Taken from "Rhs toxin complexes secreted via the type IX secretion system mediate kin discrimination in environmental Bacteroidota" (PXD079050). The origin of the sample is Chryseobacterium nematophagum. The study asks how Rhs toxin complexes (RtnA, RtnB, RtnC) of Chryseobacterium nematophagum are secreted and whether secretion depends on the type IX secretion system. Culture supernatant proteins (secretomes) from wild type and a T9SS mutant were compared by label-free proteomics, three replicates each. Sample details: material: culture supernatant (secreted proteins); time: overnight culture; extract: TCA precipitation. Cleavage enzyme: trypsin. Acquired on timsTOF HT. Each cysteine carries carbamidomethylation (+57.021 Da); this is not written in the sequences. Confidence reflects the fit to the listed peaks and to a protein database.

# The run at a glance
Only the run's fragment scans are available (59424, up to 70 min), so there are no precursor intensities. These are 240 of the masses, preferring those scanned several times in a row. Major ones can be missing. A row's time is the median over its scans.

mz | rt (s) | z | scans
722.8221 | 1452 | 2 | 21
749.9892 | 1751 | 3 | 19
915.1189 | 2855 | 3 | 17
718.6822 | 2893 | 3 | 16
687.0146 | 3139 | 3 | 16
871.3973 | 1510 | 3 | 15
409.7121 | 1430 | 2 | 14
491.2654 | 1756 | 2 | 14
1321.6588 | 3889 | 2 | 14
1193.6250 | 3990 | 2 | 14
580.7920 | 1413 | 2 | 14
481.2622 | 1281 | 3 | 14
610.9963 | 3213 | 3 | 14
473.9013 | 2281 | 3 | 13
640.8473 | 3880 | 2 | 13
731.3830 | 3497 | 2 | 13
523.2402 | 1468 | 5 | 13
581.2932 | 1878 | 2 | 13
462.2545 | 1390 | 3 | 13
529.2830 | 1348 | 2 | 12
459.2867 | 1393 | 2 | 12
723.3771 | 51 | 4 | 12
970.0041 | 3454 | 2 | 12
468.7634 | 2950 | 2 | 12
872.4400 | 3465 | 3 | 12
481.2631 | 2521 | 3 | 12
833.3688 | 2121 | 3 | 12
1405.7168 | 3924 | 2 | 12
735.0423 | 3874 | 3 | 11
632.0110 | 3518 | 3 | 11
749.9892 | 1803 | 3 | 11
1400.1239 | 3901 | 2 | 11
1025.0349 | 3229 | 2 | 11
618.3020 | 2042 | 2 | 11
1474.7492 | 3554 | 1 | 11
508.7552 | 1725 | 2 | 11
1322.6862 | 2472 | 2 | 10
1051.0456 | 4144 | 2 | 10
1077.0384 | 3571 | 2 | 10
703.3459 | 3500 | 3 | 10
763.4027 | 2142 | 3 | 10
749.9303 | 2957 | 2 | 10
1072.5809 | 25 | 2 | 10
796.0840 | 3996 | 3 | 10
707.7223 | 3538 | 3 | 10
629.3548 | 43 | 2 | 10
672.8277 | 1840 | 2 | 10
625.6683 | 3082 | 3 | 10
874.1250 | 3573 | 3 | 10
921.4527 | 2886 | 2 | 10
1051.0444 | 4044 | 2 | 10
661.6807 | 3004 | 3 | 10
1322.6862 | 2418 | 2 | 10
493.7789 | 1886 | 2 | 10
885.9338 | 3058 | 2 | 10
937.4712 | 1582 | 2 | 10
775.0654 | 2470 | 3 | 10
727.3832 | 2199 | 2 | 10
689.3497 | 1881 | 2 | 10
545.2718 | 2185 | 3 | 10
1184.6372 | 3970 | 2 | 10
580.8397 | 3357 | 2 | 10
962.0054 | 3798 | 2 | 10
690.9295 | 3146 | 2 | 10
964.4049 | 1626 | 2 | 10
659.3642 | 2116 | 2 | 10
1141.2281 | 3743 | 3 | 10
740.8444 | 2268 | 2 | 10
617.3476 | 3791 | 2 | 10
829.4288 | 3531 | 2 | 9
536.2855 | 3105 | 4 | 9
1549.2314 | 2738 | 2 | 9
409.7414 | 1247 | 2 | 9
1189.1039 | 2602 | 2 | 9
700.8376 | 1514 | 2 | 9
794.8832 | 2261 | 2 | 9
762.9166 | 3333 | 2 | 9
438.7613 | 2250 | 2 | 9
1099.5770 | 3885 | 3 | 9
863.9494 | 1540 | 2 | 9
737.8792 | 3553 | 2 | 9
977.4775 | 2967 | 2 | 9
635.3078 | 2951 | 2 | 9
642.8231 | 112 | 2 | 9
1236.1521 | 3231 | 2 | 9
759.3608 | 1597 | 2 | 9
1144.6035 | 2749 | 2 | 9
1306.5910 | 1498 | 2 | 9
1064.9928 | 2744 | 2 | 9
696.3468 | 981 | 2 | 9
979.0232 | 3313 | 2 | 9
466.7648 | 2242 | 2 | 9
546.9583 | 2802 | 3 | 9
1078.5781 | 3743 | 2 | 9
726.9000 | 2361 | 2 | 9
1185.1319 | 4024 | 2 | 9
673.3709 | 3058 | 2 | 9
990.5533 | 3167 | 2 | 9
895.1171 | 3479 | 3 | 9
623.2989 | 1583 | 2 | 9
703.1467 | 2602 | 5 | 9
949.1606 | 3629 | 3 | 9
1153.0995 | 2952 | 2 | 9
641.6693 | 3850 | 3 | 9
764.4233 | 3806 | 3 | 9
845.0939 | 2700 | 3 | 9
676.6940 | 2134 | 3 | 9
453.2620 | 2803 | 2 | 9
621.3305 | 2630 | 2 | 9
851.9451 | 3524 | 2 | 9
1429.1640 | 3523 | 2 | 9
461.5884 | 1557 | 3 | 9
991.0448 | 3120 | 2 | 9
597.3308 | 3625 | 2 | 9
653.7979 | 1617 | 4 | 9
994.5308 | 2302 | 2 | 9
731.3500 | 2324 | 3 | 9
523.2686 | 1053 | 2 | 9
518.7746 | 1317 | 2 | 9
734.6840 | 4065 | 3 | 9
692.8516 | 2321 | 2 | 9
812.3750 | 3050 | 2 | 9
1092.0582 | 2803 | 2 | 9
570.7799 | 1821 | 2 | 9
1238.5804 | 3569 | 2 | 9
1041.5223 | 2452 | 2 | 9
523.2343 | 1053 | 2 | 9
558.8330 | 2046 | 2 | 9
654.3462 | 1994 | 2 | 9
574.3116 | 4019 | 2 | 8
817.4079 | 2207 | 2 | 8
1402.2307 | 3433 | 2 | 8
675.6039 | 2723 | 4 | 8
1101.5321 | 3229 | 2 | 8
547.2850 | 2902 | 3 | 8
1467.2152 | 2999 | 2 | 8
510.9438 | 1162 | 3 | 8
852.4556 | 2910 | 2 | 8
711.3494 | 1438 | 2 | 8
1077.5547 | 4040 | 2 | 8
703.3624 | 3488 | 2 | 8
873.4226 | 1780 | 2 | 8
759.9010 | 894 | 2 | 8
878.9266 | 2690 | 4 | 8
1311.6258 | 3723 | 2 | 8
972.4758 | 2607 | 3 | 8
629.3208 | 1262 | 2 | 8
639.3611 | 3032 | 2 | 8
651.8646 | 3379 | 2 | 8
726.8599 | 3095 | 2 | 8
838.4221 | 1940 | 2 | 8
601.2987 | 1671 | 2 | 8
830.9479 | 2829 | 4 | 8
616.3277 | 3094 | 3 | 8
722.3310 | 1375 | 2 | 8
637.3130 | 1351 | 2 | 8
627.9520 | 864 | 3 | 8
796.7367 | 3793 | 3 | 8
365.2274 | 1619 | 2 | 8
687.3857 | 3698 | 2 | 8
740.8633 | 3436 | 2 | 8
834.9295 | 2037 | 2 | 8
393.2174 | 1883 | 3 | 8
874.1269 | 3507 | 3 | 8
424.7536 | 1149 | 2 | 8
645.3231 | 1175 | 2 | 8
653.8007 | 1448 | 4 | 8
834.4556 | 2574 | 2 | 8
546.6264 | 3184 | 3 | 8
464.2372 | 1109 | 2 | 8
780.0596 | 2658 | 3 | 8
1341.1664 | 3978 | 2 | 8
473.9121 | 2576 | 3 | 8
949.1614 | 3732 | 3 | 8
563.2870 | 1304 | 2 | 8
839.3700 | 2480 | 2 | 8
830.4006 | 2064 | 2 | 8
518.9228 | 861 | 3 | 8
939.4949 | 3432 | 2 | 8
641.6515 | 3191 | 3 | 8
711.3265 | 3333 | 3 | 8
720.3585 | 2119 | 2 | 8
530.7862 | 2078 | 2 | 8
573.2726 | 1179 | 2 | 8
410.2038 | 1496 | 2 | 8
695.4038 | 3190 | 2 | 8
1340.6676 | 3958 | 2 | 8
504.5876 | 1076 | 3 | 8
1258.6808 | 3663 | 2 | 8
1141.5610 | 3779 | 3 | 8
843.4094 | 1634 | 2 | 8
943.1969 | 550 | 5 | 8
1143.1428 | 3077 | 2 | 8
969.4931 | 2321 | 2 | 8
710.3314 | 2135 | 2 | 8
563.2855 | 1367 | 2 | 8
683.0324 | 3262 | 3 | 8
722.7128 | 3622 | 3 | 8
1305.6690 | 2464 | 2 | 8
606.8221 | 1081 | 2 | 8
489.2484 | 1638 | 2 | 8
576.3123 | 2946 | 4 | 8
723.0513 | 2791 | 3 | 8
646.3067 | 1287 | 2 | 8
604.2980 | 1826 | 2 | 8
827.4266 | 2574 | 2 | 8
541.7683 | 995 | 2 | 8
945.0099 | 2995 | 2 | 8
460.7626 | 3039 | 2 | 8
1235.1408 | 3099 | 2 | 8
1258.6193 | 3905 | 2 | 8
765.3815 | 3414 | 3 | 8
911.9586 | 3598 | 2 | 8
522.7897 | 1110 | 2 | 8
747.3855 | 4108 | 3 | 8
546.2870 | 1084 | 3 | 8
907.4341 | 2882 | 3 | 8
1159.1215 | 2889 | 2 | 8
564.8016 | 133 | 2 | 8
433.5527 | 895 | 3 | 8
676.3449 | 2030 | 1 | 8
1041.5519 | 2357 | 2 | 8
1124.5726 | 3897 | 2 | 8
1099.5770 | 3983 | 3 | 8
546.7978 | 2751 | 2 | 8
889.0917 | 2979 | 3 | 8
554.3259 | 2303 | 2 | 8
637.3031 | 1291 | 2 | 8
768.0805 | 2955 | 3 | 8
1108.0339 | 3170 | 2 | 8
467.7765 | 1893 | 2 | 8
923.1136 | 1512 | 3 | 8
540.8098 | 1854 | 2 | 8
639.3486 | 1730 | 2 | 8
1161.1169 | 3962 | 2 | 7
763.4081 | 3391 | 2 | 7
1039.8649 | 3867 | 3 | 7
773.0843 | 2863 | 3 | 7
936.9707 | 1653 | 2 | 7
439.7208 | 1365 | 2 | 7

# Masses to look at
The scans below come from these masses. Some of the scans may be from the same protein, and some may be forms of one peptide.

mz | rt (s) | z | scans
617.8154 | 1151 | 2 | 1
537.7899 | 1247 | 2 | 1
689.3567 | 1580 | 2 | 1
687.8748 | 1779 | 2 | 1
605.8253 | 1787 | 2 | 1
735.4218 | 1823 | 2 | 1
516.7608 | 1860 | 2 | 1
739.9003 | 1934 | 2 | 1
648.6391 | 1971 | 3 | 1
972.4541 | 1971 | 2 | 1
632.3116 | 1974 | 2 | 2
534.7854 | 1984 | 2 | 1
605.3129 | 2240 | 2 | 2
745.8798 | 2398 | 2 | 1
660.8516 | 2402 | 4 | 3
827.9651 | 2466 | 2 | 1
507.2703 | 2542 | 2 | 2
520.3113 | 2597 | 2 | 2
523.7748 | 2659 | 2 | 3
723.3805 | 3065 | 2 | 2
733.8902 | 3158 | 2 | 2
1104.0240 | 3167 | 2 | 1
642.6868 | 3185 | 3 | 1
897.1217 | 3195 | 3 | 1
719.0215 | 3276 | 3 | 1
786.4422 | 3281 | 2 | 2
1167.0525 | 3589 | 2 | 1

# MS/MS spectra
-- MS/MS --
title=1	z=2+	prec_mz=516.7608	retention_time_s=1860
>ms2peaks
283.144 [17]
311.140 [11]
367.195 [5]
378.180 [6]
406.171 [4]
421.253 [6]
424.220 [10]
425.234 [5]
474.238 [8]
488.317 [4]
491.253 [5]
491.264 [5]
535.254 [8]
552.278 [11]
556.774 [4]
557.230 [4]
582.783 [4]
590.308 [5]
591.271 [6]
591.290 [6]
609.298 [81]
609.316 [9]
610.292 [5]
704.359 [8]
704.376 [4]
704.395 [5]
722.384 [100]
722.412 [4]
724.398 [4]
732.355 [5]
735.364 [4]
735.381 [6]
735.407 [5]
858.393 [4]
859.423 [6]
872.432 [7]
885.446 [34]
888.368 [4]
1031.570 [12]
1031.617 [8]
Assignments: a2+ (283.144), b2+ (311.140), y3+ (367.195), int. GQGY (406.171), b3+ (424.220), y5-NH3+ (535.254), y5+ (552.278), b5-H2O+ (591.290), b5+ (609.298), y7+ (722.384), y8+ (885.446)
Leading candidate: FYIGQGYGK [confident]

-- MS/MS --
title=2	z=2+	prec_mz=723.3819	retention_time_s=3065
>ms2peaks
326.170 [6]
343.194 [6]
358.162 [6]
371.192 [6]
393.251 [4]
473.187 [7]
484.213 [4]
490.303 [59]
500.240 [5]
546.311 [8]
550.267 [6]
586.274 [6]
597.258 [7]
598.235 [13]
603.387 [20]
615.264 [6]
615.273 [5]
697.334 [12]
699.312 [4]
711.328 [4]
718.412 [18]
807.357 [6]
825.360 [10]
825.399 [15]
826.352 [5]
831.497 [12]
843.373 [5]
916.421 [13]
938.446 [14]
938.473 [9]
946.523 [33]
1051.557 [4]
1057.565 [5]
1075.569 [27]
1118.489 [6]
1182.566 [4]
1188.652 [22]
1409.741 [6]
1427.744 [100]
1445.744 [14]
Assignments: int. DIP (326.170), a3+ (343.194), int. IED (358.162), b3+ (371.192), y3+ (393.251), int. EDLD (473.187), y4+ (490.303), b4+ (500.240), b5-H2O+ (597.258), b5-NH3+ (598.235), y5+ (603.387), b5+ (615.264), b6-NH3+ (711.328), y6+ (718.412), b7-H2O+ (825.360), b7-NH3+ (826.352), y7+ (831.497), b7+ (843.373), b8-H2O+ (938.446), y8+ (946.523), y9-H2O+ (1057.565), y9+ (1075.569), b10-H2O+ (1182.566), y10+ (1188.652), precursor+ (1445.744)
Leading candidate: QEIEDLDIPFVK [confident]

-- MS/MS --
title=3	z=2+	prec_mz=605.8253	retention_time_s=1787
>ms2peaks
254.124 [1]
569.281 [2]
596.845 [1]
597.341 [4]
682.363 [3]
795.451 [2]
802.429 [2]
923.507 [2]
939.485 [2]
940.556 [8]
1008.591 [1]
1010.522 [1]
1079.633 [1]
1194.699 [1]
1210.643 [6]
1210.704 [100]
Assignments: y7+ (802.429), y8+ (939.485), y9+ (1010.522), precursor+ (1210.643)
Leading candidate: SLAHDIGQELK [probable]

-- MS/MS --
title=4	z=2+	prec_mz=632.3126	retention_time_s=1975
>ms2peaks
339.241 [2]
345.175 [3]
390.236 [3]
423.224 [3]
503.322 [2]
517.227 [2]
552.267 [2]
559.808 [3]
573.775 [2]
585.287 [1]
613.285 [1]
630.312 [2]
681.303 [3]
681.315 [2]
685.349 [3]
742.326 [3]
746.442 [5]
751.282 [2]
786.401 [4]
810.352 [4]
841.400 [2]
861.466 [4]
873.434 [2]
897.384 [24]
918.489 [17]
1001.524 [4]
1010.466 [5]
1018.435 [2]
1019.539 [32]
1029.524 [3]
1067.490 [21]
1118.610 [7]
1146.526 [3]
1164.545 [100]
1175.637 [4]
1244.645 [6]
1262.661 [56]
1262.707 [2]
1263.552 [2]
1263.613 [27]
Assignments: none made
Leading candidate: unassigned

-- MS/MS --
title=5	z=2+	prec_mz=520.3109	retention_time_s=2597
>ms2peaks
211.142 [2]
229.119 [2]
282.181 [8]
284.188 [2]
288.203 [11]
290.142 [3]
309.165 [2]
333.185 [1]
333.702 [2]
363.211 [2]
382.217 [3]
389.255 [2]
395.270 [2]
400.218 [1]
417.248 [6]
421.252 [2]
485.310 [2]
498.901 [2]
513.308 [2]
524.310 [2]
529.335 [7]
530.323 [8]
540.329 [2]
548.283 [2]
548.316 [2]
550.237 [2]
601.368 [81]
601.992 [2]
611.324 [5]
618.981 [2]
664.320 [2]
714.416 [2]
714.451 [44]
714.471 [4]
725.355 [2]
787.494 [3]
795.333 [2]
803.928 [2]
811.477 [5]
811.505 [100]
Assignments: int. PL (211.142), b2+ (229.119), int. PLA (282.181), y2+ (288.203), y3-NH3+ (400.218), y3+ (417.248), y4-NH3+ (513.308), int. PLAIE (524.310), y5+ (601.368), y6+ (714.451), y7+ (811.505)
Leading candidate: EVPLAIELR [confident]

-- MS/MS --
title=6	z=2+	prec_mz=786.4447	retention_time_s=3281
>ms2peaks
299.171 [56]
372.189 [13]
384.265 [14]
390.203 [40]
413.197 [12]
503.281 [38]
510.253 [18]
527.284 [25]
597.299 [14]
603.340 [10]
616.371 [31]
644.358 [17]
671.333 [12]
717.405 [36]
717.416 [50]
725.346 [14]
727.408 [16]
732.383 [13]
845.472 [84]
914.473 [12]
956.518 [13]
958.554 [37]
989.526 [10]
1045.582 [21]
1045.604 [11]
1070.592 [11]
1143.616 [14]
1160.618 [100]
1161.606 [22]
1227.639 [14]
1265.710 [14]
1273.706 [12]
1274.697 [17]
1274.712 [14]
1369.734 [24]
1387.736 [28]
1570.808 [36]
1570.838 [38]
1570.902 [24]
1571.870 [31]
Assignments: b3+ (299.171), y3-H2O+ (372.189), y3+ (390.203), y4+ (503.281), b5-NH3+ (510.253), b5+ (527.284), b6-NH3+ (597.299), y5+ (616.371), y6+ (717.416), b7+ (727.408), y7+ (845.472), b9+ (956.518), y8+ (958.554), y9+ (1045.582), y10+ (1160.618), y11+ (1273.706), y11+ iso1 (1274.712), y12-H2O+ (1369.734), y12+ (1387.736), precursor+ (1571.870)
Leading candidate: AINLDSIQTLIENK [confident]

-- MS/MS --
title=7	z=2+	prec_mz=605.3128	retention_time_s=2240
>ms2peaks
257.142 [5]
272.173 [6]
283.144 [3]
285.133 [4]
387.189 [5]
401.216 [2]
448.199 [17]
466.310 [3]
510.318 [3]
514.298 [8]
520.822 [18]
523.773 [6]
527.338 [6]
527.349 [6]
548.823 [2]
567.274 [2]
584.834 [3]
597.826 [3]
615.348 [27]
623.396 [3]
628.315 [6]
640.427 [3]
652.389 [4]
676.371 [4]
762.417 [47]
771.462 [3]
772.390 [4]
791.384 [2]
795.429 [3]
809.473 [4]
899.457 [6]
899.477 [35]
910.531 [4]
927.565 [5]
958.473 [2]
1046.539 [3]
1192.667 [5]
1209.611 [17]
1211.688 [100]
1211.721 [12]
Assignments: y2+ (272.173), a2+ (283.144), y3+ (401.216), b3+ (448.199), y4+ (514.298), y8++ (523.773), y5+ (615.348), y6+ (762.417), b6-H2O+ (791.384), y7+ (899.477), y8+ (1046.539), precursor+ (1209.611)
Leading candidate: YFHFTIEPR [confident]

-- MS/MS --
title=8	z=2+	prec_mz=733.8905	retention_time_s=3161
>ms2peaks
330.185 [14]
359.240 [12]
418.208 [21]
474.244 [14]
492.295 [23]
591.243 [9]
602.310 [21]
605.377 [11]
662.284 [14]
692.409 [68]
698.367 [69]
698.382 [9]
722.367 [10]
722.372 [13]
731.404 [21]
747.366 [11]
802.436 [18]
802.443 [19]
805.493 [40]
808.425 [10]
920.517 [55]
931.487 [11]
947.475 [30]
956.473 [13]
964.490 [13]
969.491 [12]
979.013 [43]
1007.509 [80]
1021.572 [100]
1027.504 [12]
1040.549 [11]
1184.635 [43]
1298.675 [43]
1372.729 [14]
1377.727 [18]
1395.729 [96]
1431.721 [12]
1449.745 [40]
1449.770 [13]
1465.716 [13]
Assignments: y4+ (492.295), int. PNYTD (591.243), y5+ (605.377), b6+ (662.284), y6+ (692.409), y12++ (698.367), y7+ (805.493), y8+ (920.517), y9+ (1021.572), y10+ (1184.635), y11+ (1298.675), y12-H2O+ (1377.727), y12+ (1395.729)
Leading candidate: APNYTDISIFLGR [confident]

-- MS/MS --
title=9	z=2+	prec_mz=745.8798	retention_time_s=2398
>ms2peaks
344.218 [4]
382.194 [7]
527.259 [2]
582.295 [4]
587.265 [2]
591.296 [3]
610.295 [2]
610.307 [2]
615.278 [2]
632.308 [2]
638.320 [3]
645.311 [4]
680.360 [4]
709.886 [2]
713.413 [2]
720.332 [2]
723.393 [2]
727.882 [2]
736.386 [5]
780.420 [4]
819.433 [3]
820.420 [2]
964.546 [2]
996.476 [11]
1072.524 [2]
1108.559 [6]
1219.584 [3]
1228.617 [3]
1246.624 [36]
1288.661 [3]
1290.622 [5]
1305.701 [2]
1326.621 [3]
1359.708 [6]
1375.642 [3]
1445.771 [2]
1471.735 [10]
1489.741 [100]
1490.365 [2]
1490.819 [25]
Assignments: b3+ (382.194), y4-NH3+ (527.259), b10-H2O++ (582.295), b10++ (591.296), b5+ (610.307), y11++ (680.360), b6+ (723.393), y8+ (996.476), y10-H2O+ (1228.617), y10+ (1246.624), b11-H2O+ (1326.621), y11+ (1359.708)
Leading candidate: MLHIDIHSFSYK [confident]

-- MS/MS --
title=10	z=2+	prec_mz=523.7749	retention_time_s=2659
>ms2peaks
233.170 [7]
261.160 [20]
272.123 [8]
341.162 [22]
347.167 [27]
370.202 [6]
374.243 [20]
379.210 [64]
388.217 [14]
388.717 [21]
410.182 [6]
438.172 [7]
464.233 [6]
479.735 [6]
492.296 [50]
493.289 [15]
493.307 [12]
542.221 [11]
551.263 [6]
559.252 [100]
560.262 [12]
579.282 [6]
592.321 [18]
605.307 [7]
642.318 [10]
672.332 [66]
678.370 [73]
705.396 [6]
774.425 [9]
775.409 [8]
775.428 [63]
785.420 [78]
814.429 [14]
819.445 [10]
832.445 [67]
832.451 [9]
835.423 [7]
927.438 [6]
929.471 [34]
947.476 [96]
Assignments: b3+ (272.123), int. GPW (341.162), y3+ (379.210), y6++ (388.217), y4+ (492.296), y5+ (678.370), y6+ (775.428), y7+ (832.445), y8-H2O+ (929.471), y8+ (947.476)
Leading candidate: VDGPWLGFR [confident]

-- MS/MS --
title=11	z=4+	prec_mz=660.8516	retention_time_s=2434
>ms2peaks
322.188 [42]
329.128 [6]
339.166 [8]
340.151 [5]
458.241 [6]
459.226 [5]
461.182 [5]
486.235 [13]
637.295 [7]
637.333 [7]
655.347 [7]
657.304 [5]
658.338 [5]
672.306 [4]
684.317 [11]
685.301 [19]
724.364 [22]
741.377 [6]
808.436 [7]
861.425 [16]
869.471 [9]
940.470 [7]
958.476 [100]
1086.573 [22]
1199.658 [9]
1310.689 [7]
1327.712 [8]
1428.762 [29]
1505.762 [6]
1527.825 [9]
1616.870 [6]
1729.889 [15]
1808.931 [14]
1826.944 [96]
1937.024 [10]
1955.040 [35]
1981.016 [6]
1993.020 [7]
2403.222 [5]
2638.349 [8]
Assignments: none made
Leading candidate: no peptide assigned

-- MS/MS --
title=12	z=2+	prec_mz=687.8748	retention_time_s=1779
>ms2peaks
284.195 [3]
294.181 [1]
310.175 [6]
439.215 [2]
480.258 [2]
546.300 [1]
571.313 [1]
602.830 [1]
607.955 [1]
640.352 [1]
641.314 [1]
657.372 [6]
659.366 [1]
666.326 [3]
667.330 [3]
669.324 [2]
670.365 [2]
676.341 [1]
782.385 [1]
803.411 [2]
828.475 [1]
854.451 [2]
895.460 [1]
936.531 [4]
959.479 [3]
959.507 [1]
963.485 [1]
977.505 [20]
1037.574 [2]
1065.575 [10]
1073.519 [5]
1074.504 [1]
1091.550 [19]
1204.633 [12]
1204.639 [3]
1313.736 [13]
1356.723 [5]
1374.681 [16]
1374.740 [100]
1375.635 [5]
Assignments: b3+ (284.195), y2+ (310.175), y3+ (439.215), y8-H2O++ (480.258), y10++ (602.830), y11++ (659.366), y5+ (667.330), b9+ (936.531), y8-H2O+ (959.507), y8+ (977.505), a10+ (1037.574), b10+ (1065.575), y9-H2O+ (1073.519), y9-NH3+ (1074.504), y9+ (1091.550), y10+ (1204.633), precursor+ (1374.740)
Leading candidate: GILNPGRVEEYK [confident]

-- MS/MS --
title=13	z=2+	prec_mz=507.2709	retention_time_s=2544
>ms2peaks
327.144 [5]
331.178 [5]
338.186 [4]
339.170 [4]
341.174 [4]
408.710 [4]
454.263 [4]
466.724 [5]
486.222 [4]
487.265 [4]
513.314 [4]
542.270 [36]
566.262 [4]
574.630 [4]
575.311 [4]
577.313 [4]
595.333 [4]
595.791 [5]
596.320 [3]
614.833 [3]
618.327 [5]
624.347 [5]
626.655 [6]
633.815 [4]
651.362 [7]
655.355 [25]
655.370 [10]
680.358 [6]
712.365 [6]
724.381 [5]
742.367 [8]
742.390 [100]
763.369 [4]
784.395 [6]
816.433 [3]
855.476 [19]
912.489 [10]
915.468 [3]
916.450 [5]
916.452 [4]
Assignments: b5-H2O+ (454.263), y4+ (542.270), y5+ (655.355), y6-H2O+ (724.381), y6+ (742.390), y7+ (855.476), y8+ (912.489)
Leading candidate: TGLSLGYRF [probable]

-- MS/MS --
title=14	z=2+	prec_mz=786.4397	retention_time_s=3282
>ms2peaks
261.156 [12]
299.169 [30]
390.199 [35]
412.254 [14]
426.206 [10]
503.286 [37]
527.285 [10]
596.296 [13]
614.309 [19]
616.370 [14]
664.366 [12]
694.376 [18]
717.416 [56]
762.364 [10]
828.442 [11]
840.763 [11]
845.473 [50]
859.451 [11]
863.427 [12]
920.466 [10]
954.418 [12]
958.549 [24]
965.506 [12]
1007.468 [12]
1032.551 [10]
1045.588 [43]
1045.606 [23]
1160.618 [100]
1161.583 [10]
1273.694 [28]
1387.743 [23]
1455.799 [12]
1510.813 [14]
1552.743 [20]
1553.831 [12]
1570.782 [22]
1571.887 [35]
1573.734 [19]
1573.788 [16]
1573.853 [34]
The same precursor as scan 6 and at about the same time. Recurring here: scan 6's y5+, y6+, y7+, y8+, y9+, y10+, y11+ and y12+.
Assignments: y2+ (261.156), b3+ (299.169), y3+ (390.199), b4+ (412.254), y4+ (503.286), b5+ (527.285), b6-H2O+ (596.296), b6+ (614.309), y5+ (616.370), y12++ (694.376), y6+ (717.416), y7-NH3+ (828.442), y7+ (845.473), y8+ (958.549), y9+ (1045.588), y10+ (1160.618), y11+ (1273.694), y12+ (1387.743)
Leading candidate: AINLDSIQTLIENK [confident]

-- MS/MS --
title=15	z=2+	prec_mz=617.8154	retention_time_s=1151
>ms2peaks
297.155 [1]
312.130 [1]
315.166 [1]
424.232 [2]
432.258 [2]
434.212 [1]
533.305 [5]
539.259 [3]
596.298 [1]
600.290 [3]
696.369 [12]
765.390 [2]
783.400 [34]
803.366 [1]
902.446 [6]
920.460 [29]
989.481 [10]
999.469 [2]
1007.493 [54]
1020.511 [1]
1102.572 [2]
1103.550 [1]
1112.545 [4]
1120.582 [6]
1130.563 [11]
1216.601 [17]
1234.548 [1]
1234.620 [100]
Assignments: b3-H2O+ (297.155), int. SHS (312.130), b3+ (315.166), y4+ (432.258), b4-H2O+ (434.212), y5+ (533.305), b5+ (539.259), y6+ (696.369), y7-H2O+ (765.390), y7+ (783.400), b7+ (803.366), y8-H2O+ (902.446), y8+ (920.460), y9-H2O+ (989.481), y9+ (1007.493), y10-H2O+ (1102.572), y10-NH3+ (1103.550), y10+ (1120.582), precursor+ (1234.620)
Leading candidate: NISHSYTGTVR [confident]

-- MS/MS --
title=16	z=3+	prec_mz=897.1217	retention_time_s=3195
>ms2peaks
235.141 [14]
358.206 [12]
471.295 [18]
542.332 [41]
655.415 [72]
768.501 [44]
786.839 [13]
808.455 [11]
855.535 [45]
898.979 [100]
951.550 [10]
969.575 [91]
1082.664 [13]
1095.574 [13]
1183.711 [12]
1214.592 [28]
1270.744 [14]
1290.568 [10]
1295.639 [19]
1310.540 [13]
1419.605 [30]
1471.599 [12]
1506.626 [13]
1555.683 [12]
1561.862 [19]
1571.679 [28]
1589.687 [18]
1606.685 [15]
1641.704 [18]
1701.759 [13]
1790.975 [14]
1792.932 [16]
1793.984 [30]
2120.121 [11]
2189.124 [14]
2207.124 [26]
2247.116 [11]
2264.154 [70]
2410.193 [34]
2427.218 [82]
Assignments: a2+ (235.141), y3+ (358.206), y4+ (471.295), y5+ (542.332), y6+ (655.415), y7+ (768.501), y8+ (855.535), y9+ (969.575), y10+ (1082.664), y11+ (1183.711), b22-H2O++ (1214.592), y12+ (1270.744), b11+ (1290.568), y23++ (1295.639), b12+ (1419.605), b13+ (1506.626), b14-H2O+ (1589.687), y19+ (2120.121), y20-H2O+ (2189.124), y20+ (2207.124), y21-NH3+ (2247.116), y21+ (2264.154), y22-NH3+ (2410.193), y22+ (2427.218)
Leading candidate: VYYGSDNYKEAESTINSLLAINPK [confident]

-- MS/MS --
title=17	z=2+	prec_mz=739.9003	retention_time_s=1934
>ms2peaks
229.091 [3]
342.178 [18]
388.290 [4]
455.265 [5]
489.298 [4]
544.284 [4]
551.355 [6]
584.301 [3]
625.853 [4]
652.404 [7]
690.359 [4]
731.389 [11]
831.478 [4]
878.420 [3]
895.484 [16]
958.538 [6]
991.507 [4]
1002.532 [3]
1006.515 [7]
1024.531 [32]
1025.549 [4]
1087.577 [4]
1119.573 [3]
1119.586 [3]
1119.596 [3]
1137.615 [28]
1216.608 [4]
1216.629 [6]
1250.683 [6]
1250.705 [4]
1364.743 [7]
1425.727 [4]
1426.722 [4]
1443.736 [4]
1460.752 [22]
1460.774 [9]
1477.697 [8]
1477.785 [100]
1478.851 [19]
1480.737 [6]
Assignments: b2+ (229.091), b3+ (342.178), y3+ (388.290), b4+ (455.265), y4+ (551.355), b5+ (584.301), y10++ (625.853), y5+ (652.404), precursor-NH3++ (731.389), y7+ (895.484), y8-H2O+ (1006.515), y8+ (1024.531), y9-H2O+ (1119.596), y9+ (1137.615), y10+ (1250.705), y11+ (1364.743)
Leading candidate: NNLLENETYKLK [confident]

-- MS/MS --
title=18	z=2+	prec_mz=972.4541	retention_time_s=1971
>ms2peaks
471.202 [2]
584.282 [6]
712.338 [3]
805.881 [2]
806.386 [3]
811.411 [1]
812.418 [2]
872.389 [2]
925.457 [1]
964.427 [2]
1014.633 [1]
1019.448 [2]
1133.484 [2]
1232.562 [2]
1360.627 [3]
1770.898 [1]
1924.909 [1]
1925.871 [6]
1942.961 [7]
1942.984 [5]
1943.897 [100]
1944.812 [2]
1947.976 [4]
Assignments: b4+ (471.202), b5+ (584.282), b6+ (712.338), y14++ (805.881), y14++ iso1 (806.386), b7+ (811.411), y8+ (872.389), b8+ (925.457), y9+ (1019.448), y10+ (1133.484), y11+ (1232.562), y12+ (1360.627), precursor+ (1943.897)
Leading candidate: GFEHLQVNFGCTGGQHR [probable]

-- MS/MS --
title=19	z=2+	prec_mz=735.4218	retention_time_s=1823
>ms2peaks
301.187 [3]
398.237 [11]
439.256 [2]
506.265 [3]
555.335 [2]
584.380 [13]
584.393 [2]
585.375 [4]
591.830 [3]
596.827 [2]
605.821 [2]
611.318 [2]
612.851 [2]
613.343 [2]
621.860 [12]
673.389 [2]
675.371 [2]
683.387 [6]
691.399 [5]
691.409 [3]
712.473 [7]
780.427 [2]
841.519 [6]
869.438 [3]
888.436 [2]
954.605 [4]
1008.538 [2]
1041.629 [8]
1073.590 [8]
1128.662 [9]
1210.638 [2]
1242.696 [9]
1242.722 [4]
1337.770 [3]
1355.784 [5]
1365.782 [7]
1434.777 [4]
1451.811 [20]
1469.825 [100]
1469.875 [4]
Assignments: y5+ (584.380), b11-H2O++ (596.827), b11++ (605.821), b6-H2O+ (611.318), y11-H2O++ (612.851), y11-NH3++ (613.343), y11++ (621.860), y6+ (712.473), y7+ (841.519), b8-NH3+ (869.438), y8+ (954.605), y9+ (1041.629), y10+ (1128.662), b11+ (1210.638), y11+ (1242.696), y12-H2O+ (1337.770), y12+ (1355.784), precursor+ (1469.825)
Leading candidate: NLNSSLEKPNIIK [confident]

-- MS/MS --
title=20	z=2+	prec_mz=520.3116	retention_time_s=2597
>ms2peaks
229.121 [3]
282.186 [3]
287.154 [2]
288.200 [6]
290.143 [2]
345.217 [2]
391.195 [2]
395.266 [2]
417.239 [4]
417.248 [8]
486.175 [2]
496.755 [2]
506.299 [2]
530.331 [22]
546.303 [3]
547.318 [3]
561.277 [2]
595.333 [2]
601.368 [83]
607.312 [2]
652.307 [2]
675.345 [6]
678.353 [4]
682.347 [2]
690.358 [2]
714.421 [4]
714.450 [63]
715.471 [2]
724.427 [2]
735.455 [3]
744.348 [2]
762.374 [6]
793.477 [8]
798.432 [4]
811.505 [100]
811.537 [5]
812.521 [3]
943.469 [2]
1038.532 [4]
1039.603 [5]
The same precursor as scan 5 and at about the same time. The peaks in common include scan 5's b2+, y2+, y3+, y5+, y6+ and y7+.
Assignments: b2+ (229.121), y2+ (288.200), int. PLAI (395.266), y3+ (417.248), y4+ (530.331), y5+ (601.368), y6+ (714.450), y7+ (811.505)
Leading candidate: EVPLAIELR [confident]

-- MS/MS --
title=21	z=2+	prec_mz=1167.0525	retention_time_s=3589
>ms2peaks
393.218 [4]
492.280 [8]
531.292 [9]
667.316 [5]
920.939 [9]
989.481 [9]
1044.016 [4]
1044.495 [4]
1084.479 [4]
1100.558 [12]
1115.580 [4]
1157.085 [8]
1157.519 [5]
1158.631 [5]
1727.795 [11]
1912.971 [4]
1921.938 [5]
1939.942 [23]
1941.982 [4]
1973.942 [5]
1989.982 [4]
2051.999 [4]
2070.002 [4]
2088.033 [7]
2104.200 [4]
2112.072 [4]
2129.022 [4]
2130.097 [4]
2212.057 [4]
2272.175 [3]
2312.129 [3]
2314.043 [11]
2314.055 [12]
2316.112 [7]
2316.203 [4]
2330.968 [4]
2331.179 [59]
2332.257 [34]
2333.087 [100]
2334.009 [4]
Assignments: y5+ (531.292), b5+ (667.316), y9+ (989.481), b9+ (1084.479), precursor+ (2333.087)
Leading candidate: YFNELTNMAM[Oxidation]LTEEVGEVAR [possible]

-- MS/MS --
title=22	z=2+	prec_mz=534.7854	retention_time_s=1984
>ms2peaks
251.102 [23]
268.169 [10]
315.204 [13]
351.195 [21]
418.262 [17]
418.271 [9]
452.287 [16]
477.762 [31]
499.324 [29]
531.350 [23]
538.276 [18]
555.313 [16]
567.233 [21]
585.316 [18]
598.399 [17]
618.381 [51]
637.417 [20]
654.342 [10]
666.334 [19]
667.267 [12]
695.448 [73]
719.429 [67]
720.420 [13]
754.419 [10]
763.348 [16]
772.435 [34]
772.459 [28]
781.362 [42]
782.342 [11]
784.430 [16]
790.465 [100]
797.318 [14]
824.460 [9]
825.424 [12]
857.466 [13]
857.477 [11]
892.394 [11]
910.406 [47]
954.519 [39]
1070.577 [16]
Assignments: a2+ (251.102), y4+ (418.262), y5+ (531.350), y6+ (618.381), y7+ (719.429), y8-H2O+ (772.459), y8+ (790.465)
Leading candidate: DYATSISLAK [confident]

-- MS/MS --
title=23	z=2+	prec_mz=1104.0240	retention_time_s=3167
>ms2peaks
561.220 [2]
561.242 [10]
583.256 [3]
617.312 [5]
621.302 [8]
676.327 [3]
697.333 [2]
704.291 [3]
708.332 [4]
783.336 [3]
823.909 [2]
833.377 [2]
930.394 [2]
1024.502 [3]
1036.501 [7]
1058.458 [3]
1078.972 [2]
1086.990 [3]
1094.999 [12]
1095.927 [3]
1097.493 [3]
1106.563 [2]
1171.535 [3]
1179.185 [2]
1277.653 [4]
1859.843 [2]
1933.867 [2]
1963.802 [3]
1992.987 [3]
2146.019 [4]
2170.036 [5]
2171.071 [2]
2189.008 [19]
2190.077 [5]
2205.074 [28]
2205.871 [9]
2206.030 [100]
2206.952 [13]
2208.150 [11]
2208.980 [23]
Assignments: y5+ (621.302), y6+ (708.332), b7+ (783.336), b8+ (930.394), y10+ (1036.501), b9+ (1058.458), precursor-H2O++ (1094.999), b10+ (1171.535), y12+ (1277.653)
Leading candidate: SAQDYFAFQIGTGISPEGYR [probable]

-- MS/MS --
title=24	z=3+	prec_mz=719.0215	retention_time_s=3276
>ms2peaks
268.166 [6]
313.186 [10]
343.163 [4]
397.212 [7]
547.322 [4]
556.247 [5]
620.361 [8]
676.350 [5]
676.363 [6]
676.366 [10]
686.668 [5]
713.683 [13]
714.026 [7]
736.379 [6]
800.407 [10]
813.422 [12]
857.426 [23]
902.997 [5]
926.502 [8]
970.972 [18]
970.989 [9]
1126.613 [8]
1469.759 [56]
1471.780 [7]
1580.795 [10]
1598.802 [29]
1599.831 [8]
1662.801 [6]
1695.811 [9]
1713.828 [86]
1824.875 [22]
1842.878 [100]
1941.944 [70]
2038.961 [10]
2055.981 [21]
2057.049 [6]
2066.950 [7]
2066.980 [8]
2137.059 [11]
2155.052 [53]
Assignments: none made
Leading candidate: unknown

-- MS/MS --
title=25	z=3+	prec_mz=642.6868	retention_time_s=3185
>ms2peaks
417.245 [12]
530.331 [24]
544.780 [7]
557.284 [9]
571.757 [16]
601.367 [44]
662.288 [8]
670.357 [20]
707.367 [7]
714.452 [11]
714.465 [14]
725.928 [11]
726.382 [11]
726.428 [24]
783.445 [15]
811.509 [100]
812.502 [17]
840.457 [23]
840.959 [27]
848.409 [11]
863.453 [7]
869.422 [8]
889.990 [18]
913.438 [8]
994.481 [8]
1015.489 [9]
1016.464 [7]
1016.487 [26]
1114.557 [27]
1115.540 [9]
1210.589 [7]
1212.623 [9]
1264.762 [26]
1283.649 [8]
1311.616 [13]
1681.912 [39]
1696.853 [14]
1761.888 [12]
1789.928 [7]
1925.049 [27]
Relative to scan 20, the neutral mass is about 886.43 Da heavier. Recurring here: scan 20's y3+, y4+, y5+, y6+ and y7+. Shifted by that mass: scan 20's b2+ to 1115.540 (b9+ here).
Assignments: y3+ (417.245), y4+ (530.331), y5+ (601.367), b5+ (662.288), y6+ (714.452), y12++ (725.928), y13++ (783.445), y7+ (811.509), y14++ (840.457), y14++ iso1 (840.959), b7-H2O+ (869.422), y15++ (889.990), b8+ (1016.487), b9+ (1115.540), b10+ (1212.623), y11+ (1264.762)
Leading candidate: FVNDWPKEVPLAIELR [confident]

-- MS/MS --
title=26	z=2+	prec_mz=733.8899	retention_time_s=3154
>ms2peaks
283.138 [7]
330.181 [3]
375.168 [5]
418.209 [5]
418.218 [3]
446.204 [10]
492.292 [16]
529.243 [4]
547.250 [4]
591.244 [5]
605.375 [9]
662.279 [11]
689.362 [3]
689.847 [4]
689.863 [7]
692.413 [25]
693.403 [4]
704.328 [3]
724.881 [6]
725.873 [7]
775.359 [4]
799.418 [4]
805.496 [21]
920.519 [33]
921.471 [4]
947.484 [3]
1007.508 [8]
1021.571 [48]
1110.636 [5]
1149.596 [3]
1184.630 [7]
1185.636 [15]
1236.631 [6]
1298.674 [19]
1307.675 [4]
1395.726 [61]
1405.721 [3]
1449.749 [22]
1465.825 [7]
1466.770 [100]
The same precursor as scan 8 and at about the same time. The peaks in common include that scan's y5+, y6+, y7+, y8+, y9+, y10+, y11+ and y12+.
Assignments: b3+ (283.138), int. PNY (375.168), a4+ (418.209), b4+ (446.204), y4+ (492.292), b5-H2O+ (529.243), b5+ (547.250), int. PNYTD (591.244), y5+ (605.375), b6+ (662.279), y12-H2O++ (689.362), y12-NH3++ (689.847), y6+ (692.413), int. PNYTDI (704.328), precursor-H2O++ (724.881), b7+ (775.359), y7+ (805.496), y8+ (920.519), y9+ (1021.571), y10+ (1184.630), y11+ (1298.674), y12+ (1395.726), precursor+ (1466.770)
Leading candidate: APNYTDISIFLGR [confident]

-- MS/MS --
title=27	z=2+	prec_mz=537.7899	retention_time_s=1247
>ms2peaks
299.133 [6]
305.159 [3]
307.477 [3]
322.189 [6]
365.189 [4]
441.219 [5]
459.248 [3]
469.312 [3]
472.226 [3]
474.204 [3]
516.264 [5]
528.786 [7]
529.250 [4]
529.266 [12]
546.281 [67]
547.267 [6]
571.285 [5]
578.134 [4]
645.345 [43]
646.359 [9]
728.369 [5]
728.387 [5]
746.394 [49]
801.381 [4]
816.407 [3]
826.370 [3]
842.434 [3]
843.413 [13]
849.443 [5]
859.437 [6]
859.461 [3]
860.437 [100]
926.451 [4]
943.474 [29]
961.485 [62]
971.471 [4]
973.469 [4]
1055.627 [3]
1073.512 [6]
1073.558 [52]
Assignments: y2-NH3+ (305.159), y2+ (322.189), y6-NH3++ (365.189), y3+ (459.248), precursor-H2O++ (528.786), y4-NH3+ (529.250), y4+ (546.281), y5+ (645.345), y6-H2O+ (728.387), y6+ (746.394), y7-H2O+ (842.434), y7-NH3+ (843.413), y7+ (860.437), y8-H2O+ (943.474), y8+ (961.485)
Leading candidate: ITNTVSHFR [confident]

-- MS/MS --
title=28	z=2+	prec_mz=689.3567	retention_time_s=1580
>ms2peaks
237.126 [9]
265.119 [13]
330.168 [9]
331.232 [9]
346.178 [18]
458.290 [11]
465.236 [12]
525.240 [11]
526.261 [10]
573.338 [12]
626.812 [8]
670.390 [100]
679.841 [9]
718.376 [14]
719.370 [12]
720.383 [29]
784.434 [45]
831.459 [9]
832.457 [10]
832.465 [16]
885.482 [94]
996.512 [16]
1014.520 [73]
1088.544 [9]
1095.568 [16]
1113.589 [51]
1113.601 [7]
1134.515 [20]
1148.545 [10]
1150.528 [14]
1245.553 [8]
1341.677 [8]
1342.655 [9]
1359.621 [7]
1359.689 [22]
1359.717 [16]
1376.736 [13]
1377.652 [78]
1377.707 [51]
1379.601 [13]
Assignments: a2+ (237.126), b2+ (265.119), int. TVE (330.168), y3+ (331.232), b3-H2O+ (346.178), y6+ (573.338), y7+ (670.390), y8+ (784.434), y9+ (885.482), y10-H2O+ (996.512), y10+ (1014.520), y11+ (1113.589), precursor+ (1377.707)
Leading candidate: YTVETNPNGAAIK [confident]

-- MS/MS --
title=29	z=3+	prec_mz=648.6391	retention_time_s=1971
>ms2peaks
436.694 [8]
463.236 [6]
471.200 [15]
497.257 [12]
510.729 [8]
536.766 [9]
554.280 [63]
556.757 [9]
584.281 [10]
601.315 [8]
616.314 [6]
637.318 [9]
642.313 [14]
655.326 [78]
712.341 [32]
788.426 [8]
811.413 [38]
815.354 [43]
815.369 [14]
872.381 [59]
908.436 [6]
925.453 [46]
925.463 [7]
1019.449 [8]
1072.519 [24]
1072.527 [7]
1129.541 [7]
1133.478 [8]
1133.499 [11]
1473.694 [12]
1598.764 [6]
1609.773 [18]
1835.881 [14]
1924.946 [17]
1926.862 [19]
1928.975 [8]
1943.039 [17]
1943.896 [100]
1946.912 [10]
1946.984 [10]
The same neutral mass as scan 18, in a different charge state and at about the same time. The peaks in common include scan 18's b4+, b5+, b6+, b7+, b8+, y8+, y9+ and y10+.
Assignments: y8++ (436.694), b8++ (463.236), b4+ (471.200), y4+ (497.257), b9++ (536.766), y5+ (554.280), b10-NH3++ (556.757), b5+ (584.281), y6-H2O+ (637.318), y6+ (655.326), b6+ (712.341), b7+ (811.413), y7+ (815.354), y8+ (872.381), b8-NH3+ (908.436), b8+ (925.453), y9+ (1019.449), b9+ (1072.519), b10+ (1129.541), y10+ (1133.499), y13+ (1473.694), precursor+ (1943.896)
Leading candidate: GFEHLQVNFGCTGGQHR [confident]

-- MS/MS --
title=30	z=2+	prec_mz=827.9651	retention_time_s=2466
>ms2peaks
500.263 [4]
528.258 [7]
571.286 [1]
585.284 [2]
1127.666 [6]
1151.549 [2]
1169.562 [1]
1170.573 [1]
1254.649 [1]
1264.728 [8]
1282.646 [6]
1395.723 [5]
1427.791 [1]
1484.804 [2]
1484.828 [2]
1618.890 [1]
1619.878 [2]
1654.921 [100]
Assignments: a5+ (500.263), b5+ (528.258), b11++ (585.284), y10+ (1127.666), b11-H2O+ (1151.549), b11+ (1169.562), b11+ iso1 (1170.573), a12+ (1254.649), y11+ (1264.728), b12+ (1282.646), b13+ (1395.723), y12+ (1427.791), y13+ (1484.804), precursor+ (1654.921)
Leading candidate: GLGYHPQSESLLLLK [confident]

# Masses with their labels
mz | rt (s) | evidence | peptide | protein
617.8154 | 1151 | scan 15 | NISHSYTGTVR | yaiO
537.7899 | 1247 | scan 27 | ITNTVSHFR | DUF72 domain-containing protein (A0A3M7TG87)
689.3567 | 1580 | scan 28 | YTVETNPNGAAIK | DUF3575 domain-containing protein (A0A3M7L974)
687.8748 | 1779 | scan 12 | GILNPGRVEEYK | ATP-binding protein (A0A3M7LHC3)
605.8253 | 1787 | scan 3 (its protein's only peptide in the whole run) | SLAHDIGQELK | truB (rests on one peptide)
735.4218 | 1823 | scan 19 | NLNSSLEKPNIIK | DUF3575 domain-containing protein (A0A3M7L974)
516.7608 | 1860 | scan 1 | FYIGQGYGK | DUF3575 domain-containing protein (A0A3M7L974)
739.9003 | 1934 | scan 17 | NNLLENETYKLK | yaiO
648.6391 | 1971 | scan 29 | GFEHLQVNFGCTGGQHR | ATP-binding protein (A0A3M7LHC3)
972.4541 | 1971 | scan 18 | GFEHLQVNFGCTGGQHR | ATP-binding protein (A0A3M7LHC3)
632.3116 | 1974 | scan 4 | unlabelled | -
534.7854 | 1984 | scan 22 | DYATSISLAK | yaiO
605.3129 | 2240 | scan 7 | YFHFTIEPR | DUF3575 domain-containing protein (A0A3M7L974)
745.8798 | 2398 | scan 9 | MLHIDIHSFSYK | ATP-binding protein (A0A3M7LHC3)
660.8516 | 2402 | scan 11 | unlabelled | -
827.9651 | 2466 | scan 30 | GLGYHPQSESLLLLK | yaiO
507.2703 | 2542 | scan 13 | TGLSLGYRF | DUF3575 domain-containing protein (A0A3M7L974)
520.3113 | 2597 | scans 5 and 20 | EVPLAIELR | DUF72 domain-containing protein (A0A3M7TG87)
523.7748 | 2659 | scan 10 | VDGPWLGFR | DUF3575 domain-containing protein (A0A3M7L974)
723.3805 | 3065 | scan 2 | QEIEDLDIPFVK | DUF3575 domain-containing protein (A0A3M7L974)
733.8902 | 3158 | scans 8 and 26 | APNYTDISIFLGR | yaiO
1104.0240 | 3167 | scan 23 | SAQDYFAFQIGTGISPEGYR | yaiO
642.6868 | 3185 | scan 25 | FVNDWPKEVPLAIELR | DUF72 domain-containing protein (A0A3M7TG87)
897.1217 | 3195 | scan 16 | VYYGSDNYKEAESTINSLLAINPK | yaiO
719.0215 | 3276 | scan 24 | unlabelled | -
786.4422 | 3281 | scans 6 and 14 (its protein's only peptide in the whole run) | AINLDSIQTLIENK | rplO (rests on one peptide)
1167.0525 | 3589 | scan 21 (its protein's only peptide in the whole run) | YFNELTNMAM[Oxidation]LTEEVGEVAR (uncertain) | Pyrophosphatase (A0A3M7L7M6), if the peptide is right (rests on one peptide)

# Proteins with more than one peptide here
- Scans 1, 2, 7, 10, 13, 19 and 28: 7 peptides of DUF3575 domain-containing protein (D1632_17040, A0A3M7L974). These scans cover residues 22-34, 93-110 and 210-252 of its 252 residues.
- Scans 5, 20, 25 and 27: 3 peptides of DUF72 domain-containing protein (D1631_06765, A0A3M7TG87). These scans cover residues 103-111 and 156-171 of its 296 residues.
- Scans 8, 15, 16, 17, 22, 23, 26 and 30: 7 peptides of YaiO family outer membrane beta-barrel protein (yaiO, A0A3M7L7L2). These scans cover residues 41-50, 56-68, 120-134, 137-160, 317-327 and 332-363 of its 411 residues.
- Scans 9, 12, 18 and 29: 3 peptides of ATP-binding protein (D1632_03240, A0A3M7LHC3). These scans cover residues 1-12, 33-44 and 85-101 of its 135 residues.